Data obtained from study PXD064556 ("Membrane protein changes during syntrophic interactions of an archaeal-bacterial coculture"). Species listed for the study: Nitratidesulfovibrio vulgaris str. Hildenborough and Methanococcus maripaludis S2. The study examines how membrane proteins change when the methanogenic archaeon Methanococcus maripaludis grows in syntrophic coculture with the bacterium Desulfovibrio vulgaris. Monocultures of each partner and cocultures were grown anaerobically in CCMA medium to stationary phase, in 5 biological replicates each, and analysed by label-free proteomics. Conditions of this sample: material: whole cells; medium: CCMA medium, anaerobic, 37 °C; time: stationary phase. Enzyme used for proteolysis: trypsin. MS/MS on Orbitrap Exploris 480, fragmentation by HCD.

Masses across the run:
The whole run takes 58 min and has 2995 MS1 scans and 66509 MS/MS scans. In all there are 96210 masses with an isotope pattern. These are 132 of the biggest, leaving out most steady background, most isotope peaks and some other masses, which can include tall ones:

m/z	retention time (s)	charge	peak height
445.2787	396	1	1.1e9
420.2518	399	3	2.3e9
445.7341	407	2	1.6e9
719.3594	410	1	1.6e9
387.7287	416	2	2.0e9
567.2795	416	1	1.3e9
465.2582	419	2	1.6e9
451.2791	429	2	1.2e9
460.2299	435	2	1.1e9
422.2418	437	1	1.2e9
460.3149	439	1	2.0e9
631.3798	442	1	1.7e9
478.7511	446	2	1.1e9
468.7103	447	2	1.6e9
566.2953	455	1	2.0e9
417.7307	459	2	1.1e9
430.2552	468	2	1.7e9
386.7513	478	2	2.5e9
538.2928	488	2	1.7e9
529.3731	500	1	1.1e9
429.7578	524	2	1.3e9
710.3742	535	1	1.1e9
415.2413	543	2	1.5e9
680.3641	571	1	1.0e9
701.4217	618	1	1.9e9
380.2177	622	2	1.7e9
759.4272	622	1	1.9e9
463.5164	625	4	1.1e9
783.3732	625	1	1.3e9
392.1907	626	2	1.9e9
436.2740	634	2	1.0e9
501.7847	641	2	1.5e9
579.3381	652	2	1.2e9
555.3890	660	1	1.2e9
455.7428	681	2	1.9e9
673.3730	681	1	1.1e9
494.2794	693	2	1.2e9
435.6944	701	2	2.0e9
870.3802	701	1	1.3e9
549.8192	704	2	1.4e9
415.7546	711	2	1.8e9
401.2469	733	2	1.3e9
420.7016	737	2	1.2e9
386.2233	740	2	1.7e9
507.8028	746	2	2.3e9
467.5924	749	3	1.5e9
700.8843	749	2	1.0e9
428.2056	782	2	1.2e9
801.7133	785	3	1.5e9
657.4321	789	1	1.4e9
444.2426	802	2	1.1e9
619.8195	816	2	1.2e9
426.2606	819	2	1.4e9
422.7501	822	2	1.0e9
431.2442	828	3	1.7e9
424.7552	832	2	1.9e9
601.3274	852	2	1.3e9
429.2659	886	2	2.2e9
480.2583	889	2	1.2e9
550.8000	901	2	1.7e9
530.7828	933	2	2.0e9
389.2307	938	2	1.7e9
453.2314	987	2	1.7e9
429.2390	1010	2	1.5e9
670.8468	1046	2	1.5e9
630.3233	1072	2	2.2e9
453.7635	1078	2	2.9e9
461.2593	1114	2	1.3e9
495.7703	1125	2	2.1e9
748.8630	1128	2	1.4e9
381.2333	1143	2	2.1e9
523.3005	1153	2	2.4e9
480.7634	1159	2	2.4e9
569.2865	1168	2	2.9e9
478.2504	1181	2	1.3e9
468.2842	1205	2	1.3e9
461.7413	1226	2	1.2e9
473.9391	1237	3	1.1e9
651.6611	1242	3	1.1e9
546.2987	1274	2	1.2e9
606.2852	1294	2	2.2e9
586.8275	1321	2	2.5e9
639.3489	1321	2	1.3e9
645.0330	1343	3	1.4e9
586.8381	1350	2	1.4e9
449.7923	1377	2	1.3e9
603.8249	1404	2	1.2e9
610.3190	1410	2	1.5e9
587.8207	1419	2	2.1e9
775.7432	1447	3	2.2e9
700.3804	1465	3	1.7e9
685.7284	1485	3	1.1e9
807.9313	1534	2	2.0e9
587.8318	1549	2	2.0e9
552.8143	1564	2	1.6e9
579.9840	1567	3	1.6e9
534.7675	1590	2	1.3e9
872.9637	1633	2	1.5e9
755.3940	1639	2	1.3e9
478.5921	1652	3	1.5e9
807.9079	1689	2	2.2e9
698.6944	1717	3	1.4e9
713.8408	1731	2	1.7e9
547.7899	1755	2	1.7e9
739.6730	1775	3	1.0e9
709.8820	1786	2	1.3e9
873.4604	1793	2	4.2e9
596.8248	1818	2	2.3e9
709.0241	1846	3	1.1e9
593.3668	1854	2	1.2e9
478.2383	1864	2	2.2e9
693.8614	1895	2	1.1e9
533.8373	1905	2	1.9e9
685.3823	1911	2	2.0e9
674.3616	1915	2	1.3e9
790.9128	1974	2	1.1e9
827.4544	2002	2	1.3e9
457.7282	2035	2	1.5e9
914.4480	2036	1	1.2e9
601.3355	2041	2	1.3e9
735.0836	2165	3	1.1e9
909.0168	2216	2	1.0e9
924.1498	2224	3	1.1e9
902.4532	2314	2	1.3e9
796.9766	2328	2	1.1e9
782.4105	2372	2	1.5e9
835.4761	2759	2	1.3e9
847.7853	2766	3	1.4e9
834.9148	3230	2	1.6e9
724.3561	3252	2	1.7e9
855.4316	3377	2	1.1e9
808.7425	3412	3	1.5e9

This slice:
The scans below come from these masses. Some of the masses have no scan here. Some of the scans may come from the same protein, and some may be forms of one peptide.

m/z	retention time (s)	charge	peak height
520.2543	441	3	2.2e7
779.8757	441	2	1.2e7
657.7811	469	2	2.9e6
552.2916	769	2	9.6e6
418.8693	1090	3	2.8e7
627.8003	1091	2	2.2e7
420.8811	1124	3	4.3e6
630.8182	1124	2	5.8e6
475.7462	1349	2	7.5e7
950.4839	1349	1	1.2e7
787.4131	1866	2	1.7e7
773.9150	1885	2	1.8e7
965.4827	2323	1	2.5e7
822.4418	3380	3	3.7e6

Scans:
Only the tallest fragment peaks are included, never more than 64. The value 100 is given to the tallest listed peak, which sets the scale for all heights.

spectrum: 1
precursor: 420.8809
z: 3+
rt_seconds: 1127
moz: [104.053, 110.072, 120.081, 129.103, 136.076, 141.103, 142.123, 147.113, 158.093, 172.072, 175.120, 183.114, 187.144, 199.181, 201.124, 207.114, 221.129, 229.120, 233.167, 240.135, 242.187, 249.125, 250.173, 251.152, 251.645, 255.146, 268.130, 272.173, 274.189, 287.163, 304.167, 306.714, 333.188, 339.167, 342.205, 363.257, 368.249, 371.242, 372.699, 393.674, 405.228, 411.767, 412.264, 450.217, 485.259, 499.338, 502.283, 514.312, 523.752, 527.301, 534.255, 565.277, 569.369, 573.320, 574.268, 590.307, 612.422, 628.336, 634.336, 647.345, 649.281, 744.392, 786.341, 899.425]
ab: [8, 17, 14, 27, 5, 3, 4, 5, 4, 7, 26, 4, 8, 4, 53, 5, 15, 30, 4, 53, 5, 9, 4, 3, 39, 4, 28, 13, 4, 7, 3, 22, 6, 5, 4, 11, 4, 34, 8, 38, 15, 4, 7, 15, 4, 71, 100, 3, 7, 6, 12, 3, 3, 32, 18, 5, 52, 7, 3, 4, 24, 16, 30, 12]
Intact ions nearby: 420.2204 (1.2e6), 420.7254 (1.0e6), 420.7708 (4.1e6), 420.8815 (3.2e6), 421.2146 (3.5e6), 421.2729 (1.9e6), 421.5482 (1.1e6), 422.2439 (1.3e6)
Possible sequences:
1. ITFLHDETER (99%)
Source protein: Uncharacterized protein (DVU_1581, Q72BQ3, Nitratidesulfovibrio vulgaris)
Fragment ions:
110.072,Imm-H
120.081,Imm-F
158.093,y1-NH3
175.120,y1
187.144,a2
393.674,y6^2
450.217,y7^2
523.752,y8^2
534.255,y4
649.281,y5
786.341,y6
899.425,y7
Probably co-isolated: DLLKVPR (2+), giving b2 229.120, y2 272.173, b3 342.205, y3 371.242, y4 499.338, b5 569.369, y5 612.422

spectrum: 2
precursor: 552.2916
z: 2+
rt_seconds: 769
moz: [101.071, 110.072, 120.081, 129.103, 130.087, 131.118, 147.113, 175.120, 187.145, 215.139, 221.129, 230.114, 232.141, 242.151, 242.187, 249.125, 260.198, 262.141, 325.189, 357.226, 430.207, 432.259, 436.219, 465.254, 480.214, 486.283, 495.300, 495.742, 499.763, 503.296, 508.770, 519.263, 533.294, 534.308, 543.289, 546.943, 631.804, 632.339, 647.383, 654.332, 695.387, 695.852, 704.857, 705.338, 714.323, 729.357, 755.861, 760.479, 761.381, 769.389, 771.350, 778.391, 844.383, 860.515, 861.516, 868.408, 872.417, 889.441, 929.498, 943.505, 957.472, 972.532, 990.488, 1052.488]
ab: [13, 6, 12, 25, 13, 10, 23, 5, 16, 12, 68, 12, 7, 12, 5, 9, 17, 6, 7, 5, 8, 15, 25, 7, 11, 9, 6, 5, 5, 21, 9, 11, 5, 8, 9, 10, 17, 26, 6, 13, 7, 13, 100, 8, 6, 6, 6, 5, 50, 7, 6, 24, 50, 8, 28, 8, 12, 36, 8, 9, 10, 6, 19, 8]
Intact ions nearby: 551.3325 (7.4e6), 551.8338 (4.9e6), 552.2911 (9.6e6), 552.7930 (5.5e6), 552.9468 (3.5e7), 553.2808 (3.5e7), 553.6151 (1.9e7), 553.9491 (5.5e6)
Possible sequences:
1. ITQEEASLGR (99%)
Source protein: Uncharacterized protein (DVU_1581, Q72BQ3, Nitratidesulfovibrio vulgaris)
Fragment ions:
101.071,Imm-Q
175.120,y1
187.145,a2
215.139,b2
232.141,y2
325.189,b3-H2O
432.259,y4
436.219,y8-H2O^2
503.296,y5
543.289,precursor-H2O^2
632.339,y6
761.381,y7
872.417,y8-NH3
889.441,y8
990.488,y9
Probably co-isolated: TFTVRPSPGPHSMDK (3+), giving y1 147.113, b2 249.125, y2 262.141, y4 480.214, y6 714.323, y7 771.350, y8 868.408, b9 943.505, y10 1052.488

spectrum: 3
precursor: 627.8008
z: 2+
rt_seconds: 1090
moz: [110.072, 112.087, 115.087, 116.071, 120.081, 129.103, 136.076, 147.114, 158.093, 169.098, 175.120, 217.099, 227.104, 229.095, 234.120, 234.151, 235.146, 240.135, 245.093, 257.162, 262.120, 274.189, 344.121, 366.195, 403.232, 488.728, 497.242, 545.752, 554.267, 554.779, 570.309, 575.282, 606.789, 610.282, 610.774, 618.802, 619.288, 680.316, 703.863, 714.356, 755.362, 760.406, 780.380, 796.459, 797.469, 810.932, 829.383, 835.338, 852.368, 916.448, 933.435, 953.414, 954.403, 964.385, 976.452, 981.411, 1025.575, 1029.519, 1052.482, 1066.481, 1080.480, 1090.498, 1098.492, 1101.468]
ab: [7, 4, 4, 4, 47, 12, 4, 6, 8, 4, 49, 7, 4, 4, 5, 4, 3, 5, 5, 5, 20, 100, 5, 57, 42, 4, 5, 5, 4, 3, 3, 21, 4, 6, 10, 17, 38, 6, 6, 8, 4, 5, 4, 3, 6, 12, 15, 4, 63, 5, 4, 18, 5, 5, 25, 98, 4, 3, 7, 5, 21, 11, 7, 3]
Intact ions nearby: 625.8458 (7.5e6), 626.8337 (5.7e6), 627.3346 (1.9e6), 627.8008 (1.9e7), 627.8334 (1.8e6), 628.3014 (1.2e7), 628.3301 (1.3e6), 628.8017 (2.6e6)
Possible sequences:
1. FNFDRGDEVR (99%)
Source protein: Transcription termination/antitermination protein NusG (nusG, Q727D2, Nitratidesulfovibrio vulgaris)
Fragment ions:
112.087,Imm-R-NH3
120.081,Imm-F
158.093,y1-NH3
175.120,y1
245.093,b2-NH3
257.162,y2-NH3
262.120,b2
274.189,y2
366.195,y6^2
403.232,y3
488.728,y8-NH3^2
497.242,y8^2
545.752,y9-NH3^2
554.267,y9^2
575.282,y5
619.288,precursor-NH3^2
680.316,b5
714.356,y6-NH3
829.383,y7-NH3
835.338,b7-NH3
852.368,b7
953.414,a8
964.385,b8-NH3
976.452,y8-NH3
981.411,b8
1052.482,a9
1080.480,b9
1090.498,y9-NH3

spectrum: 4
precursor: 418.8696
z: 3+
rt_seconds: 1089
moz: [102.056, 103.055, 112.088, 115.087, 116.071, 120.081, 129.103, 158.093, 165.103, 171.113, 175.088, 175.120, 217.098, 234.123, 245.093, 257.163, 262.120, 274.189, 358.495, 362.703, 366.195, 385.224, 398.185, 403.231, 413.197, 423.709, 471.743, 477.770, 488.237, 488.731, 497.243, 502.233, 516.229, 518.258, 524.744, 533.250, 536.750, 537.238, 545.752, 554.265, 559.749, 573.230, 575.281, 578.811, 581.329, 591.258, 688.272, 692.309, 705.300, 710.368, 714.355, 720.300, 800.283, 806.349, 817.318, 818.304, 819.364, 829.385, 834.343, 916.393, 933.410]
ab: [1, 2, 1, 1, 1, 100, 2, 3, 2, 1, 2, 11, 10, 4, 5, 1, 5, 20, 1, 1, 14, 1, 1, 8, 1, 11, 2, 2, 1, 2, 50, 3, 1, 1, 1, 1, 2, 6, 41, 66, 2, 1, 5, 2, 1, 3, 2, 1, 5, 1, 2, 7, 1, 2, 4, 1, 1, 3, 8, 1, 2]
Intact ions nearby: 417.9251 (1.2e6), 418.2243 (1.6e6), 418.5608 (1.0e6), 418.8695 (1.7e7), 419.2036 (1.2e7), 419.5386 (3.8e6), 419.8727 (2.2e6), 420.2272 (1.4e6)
The same neutral mass as scan 3, at another charge and at about the same time. Shared peaks include that scan's b2, y1, y2, y3, y5, y6^2, y8^2 and y9^2.
Possible sequences:
1. FNFDRGDEVR (99%)
Source protein: Transcription termination/antitermination protein NusG (nusG, Q727D2, Nitratidesulfovibrio vulgaris)
Fragment ions:
102.056,Imm-E
112.088,Imm-R-NH3
120.081,Imm-F
158.093,y1-NH3
175.120,y1
234.123,a2
245.093,b2-NH3
257.163,y2-NH3
262.120,b2
274.189,y2
366.195,y6^2
385.224,y3-H2O
403.231,y3
413.197,precursor-NH3^3
423.709,y7^2
488.237,y8-H2O^2
488.731,y8-NH3^2
497.243,y8^2
518.258,y4
533.250,internal-NFDR
545.752,y9-NH3^2
554.265,y9^2
575.281,y5
714.355,y6-NH3
829.385,y7-NH3

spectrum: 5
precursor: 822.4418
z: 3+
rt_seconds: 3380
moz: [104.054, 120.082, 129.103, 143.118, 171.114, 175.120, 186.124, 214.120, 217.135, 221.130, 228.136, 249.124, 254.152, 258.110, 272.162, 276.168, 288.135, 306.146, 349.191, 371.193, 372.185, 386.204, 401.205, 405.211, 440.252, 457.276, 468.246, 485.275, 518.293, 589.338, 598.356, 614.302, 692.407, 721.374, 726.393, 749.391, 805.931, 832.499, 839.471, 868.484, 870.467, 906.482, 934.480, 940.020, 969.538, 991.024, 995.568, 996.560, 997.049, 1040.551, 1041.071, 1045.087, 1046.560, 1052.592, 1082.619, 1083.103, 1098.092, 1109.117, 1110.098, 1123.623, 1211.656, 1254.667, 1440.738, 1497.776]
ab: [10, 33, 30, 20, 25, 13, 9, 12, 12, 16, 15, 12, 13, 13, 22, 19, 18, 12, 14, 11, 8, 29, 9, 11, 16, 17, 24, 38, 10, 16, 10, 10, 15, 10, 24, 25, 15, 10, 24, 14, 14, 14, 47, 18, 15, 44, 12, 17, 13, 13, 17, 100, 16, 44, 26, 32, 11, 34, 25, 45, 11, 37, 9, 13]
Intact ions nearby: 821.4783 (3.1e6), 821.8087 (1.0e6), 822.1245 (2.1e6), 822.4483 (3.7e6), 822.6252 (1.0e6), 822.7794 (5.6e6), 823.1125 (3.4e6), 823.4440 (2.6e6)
Possible sequences:
1. TGLNVLGAELGWMAGGVLHAIETR (99%)
Source protein: Uncharacterized protein (DVU_1581, Q72BQ3, Nitratidesulfovibrio vulgaris)
Fragment ions:
104.054,Imm-M
143.118,internal-GL-CO
171.114,internal-GL
175.120,y1
186.124,internal-NV-CO
214.120,internal-NV
228.136,internal-LN
254.152,b3-H2O
258.110,internal-GAE
272.162,b3
276.168,y2
371.193,internal-LGAE
386.204,b4
405.211,y3
457.276,a5
468.246,b5-NH3
485.275,b5
518.293,y4
589.338,y5
598.356,b6
726.393,y6
749.391,y14^2
805.931,y15^2
839.471,y7
934.480,y18^2
991.024,y19^2
995.568,y9
1040.551,y20^2
1052.592,y10
1123.623,y11
1211.656,b12
1254.667,y12
1440.738,y13
1497.776,y14

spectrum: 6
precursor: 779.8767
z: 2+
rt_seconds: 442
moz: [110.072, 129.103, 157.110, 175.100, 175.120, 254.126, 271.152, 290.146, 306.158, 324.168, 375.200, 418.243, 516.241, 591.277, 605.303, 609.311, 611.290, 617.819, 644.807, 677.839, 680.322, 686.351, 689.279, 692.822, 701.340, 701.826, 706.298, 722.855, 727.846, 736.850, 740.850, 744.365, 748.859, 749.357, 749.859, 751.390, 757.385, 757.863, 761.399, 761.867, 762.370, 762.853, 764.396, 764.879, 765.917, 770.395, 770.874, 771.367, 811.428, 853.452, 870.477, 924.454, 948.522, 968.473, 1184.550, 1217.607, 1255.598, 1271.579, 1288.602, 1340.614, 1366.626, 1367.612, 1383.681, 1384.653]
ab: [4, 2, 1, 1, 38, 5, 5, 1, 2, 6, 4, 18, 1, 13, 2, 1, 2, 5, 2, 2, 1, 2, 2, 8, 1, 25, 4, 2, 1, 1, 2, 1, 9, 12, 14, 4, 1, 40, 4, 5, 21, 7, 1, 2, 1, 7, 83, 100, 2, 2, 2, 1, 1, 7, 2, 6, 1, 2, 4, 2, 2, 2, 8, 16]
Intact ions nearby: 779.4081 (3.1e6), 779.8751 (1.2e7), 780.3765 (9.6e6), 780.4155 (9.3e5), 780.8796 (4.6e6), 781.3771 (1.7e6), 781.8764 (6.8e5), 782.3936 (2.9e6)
Possible sequences:
1. NRPTPMRDSEAER (99%)
Source protein: Transcription termination/antitermination protein NusG (nusG, Q727D2, Nitratidesulfovibrio vulgaris)
Fragment ions:
157.110,y1-H2O
175.120,y1
254.126,b2-NH3
271.152,b2
375.200,y3
591.277,y5
644.807,y11^2
680.322,b6-NH3
689.279,y6-NH3
692.822,b12^2
706.298,y6
722.855,y12^2
770.874,precursor-H2O^2
771.367,precursor-NH3^2
853.452,b7
968.473,b8
1184.550,b10
1255.598,b11
1271.579,y11-NH3
1288.602,y11
1366.626,b12-H2O
1367.612,b12-NH3
1384.653,b12

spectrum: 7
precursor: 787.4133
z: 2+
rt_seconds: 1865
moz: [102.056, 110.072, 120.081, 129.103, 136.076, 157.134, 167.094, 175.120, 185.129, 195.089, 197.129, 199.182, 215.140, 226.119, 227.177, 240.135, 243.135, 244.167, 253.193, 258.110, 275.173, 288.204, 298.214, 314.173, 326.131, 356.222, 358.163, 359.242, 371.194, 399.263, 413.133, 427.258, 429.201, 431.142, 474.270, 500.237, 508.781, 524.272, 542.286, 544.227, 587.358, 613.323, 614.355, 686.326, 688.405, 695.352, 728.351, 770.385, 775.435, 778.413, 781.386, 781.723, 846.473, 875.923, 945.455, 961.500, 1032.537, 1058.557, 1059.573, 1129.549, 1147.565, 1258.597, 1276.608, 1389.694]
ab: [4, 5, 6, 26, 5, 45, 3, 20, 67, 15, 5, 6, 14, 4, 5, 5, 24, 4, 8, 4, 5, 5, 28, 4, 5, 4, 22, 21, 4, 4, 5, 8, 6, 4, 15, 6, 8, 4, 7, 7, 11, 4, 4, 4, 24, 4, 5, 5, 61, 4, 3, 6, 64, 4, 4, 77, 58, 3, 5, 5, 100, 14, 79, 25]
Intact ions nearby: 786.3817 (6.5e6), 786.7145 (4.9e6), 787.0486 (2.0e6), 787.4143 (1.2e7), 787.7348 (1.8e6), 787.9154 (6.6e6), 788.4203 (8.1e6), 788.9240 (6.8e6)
Possible sequences:
1. ALLEDADASTLDAIR (99%)
Source protein: Uncharacterized protein (DVU_1581, Q72BQ3, Nitratidesulfovibrio vulgaris)
Fragment ions:
102.056,Imm-E
157.134,a2
175.120,y1
185.129,b2
197.129,internal-TL-H2O
199.182,internal-LL-CO
215.140,internal-TL
227.177,internal-LL
243.135,internal-LE
258.110,internal-ADA
288.204,y2
298.214,b3
356.222,internal-LLE
358.163,internal-LED
359.242,y3
399.263,a4
427.258,b4
429.201,internal-LEDA
431.142,internal-EDAD
474.270,y4
524.272,b5-H2O
542.286,b5
587.358,y5
613.323,b6
688.405,y6
695.352,y13^2
728.351,b7
775.435,y7
778.413,precursor-H2O^2
846.473,y8
961.500,y9
1032.537,y10
1129.549,y11-H2O
1147.565,y11
1258.597,y12-H2O
1276.608,y12
1389.694,y13

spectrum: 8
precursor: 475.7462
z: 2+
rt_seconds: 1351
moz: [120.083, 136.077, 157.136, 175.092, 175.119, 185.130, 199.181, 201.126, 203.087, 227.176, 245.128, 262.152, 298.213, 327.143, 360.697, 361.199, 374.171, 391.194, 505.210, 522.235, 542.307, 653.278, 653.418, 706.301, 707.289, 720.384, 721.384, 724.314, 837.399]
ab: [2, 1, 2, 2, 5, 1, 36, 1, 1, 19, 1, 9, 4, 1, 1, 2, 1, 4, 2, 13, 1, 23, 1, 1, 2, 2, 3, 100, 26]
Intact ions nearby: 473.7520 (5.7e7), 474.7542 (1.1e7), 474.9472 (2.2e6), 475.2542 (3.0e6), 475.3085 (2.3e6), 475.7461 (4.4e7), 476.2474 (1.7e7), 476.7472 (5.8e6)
Possible sequences:
1. ILAMMESR (99%)
Source protein: Transcription termination/antitermination protein NusG (nusG, Q727D2, Nitratidesulfovibrio vulgaris)
Fragment ions:
157.136,internal-LA-CO
175.092,internal-AM-CO
175.119,y1
185.130,internal-LA
199.181,a2
203.087,internal-AM
227.176,b2
245.128,y2-NH3
262.152,y2
298.213,b3
327.143,y5^2
374.171,y3-NH3
391.194,y3
505.210,y4-NH3
522.235,y4
653.278,y5
706.301,y6-H2O
707.289,y6-NH3
724.314,y6
837.399,y7

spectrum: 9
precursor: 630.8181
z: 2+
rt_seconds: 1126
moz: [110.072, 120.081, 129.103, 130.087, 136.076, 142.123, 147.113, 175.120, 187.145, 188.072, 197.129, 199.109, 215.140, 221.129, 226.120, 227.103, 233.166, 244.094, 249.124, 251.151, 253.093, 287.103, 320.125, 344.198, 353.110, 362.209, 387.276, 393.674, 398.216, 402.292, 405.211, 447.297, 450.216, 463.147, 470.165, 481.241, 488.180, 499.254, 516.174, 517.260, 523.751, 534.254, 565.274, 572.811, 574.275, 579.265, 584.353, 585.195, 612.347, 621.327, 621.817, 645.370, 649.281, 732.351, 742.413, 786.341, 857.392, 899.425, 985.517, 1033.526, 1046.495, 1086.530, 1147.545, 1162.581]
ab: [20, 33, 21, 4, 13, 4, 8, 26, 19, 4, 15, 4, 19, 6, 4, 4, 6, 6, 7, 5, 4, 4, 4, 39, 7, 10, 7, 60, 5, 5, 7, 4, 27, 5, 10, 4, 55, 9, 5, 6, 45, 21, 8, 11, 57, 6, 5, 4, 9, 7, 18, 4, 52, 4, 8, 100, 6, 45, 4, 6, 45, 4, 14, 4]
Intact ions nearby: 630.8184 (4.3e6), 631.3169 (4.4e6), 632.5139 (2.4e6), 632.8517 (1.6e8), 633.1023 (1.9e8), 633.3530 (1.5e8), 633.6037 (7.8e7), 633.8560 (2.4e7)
Same neutral mass as scan 1, in a different charge state and at about the same time. Recurring here: scan 1's y1, y4, y5, y6, y6^2, y7, y7^2 and y8^2.
Possible sequences:
1. ITFLHDETER (99%)
Source protein: Uncharacterized protein (DVU_1581, Q72BQ3, Nitratidesulfovibrio vulgaris)
Fragment ions:
110.072,Imm-H
120.081,Imm-F
175.120,y1
187.145,a2
197.129,b2-H2O
215.140,b2
221.129,internal-TF-CO
249.124,internal-TF
251.151,internal-LH
253.093,internal-HD
344.198,b3-H2O
362.209,b3
393.674,y6^2
405.211,y3
450.216,y7^2
523.751,y8^2
534.254,y4
565.274,y9-H2O^2
574.275,y9^2
612.347,b5
621.817,precursor-H2O^2
649.281,y5
786.341,y6
899.425,y7
1046.495,y8
1147.545,y9

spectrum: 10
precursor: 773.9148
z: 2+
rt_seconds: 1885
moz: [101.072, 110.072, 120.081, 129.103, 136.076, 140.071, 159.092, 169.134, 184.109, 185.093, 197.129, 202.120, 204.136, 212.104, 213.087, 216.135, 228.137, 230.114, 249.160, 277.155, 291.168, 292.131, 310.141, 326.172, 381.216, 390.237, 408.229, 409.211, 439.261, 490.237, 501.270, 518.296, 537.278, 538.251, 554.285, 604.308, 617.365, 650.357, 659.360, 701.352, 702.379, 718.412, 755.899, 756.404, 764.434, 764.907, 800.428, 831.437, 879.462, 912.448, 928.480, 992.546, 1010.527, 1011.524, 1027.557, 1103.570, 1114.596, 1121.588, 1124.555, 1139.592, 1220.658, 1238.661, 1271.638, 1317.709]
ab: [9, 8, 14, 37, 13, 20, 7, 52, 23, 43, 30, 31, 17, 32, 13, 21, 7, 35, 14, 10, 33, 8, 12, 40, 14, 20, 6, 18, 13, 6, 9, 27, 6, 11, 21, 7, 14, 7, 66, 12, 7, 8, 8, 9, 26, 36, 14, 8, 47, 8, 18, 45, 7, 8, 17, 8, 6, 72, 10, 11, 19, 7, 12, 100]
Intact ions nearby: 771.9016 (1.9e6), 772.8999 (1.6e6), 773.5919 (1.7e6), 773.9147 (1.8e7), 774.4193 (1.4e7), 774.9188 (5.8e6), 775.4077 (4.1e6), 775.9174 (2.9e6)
Possible sequences:
1. QTPVELDFVQVSKG (99%)
Source protein: Transcription termination/antitermination protein NusG (nusG, Q727D2, Nitratidesulfovibrio vulgaris)
Fragment ions:
101.072,a1
120.081,Imm-F
169.134,internal-PV-CO
197.129,internal-PV
202.120,a2
204.136,y2
212.104,b2-H2O
213.087,b2-NH3
216.135,internal-SK
228.137,internal-VQ
230.114,b2
291.168,y3
310.141,b3-NH3
326.172,internal-PVE
390.237,y4
408.229,b4-H2O
409.211,b4-NH3
439.261,internal-PVEL
501.270,y5-NH3
518.296,y5
538.251,b5-NH3
554.285,internal-PVELD
617.365,y6
650.357,b6-H2O
659.360,y12^2
701.352,internal-PVELDF
764.434,y7
764.907,precursor-H2O^2
879.462,y8
912.448,b8-H2O
992.546,y9
1011.524,b9-H2O
1103.570,y10-H2O
1121.588,y10
1220.658,y11
1317.709,y12

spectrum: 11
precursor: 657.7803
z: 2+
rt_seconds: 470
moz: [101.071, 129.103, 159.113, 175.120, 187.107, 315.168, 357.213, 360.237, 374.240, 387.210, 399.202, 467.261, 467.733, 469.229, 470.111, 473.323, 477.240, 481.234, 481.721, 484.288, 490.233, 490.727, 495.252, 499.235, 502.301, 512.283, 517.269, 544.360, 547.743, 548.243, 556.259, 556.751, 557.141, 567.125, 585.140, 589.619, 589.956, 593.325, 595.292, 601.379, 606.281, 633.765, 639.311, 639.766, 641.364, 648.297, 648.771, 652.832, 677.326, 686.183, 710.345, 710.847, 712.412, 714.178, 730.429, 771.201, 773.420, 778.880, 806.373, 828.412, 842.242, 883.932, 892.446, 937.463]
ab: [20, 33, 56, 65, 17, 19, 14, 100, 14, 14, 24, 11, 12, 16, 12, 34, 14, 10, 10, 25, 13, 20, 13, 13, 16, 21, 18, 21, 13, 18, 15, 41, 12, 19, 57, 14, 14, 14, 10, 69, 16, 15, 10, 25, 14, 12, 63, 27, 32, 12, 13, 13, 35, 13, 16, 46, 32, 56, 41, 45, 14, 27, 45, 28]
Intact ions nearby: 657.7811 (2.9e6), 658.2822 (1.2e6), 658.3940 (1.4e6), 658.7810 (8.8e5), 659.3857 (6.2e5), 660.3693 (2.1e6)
Possible sequences: no confident match

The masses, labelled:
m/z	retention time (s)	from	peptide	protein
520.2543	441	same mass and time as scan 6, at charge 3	NRPTPMRDSEAER	nusG
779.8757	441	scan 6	NRPTPMRDSEAER	nusG
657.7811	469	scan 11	not assigned	-
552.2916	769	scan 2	ITQEEASLGR	Uncharacterized protein (Q72BQ3)
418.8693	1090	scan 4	FNFDRGDEVR	nusG
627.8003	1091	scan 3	FNFDRGDEVR	nusG
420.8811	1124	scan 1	ITFLHDETER	Uncharacterized protein (Q72BQ3)
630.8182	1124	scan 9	ITFLHDETER	Uncharacterized protein (Q72BQ3)
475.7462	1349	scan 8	ILAMMESR	nusG
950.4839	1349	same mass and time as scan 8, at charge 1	ILAMMESR	nusG
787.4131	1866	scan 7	ALLEDADASTLDAIR	Uncharacterized protein (Q72BQ3)
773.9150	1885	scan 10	QTPVELDFVQVSKG	nusG
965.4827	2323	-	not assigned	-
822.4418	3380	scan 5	TGLNVLGAELGWMAGGVLHAIETR	Uncharacterized protein (Q72BQ3)

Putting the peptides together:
- Scans 1, 2, 5, 7 and 9: 4 peptides of Uncharacterized protein (DVU_1581, Q72BQ3, Nitratidesulfovibrio vulgaris). These scans cover residues 22-45, 51-75 and 78-87 of its 116 residues.
- Scans 3, 4, 6, 8 and 10: 4 peptides of Transcription termination/antitermination protein NusG (nusG, Q727D2, Nitratidesulfovibrio vulgaris). These scans cover residues 100-120, 128-137 and 170-183 of its 183 residues.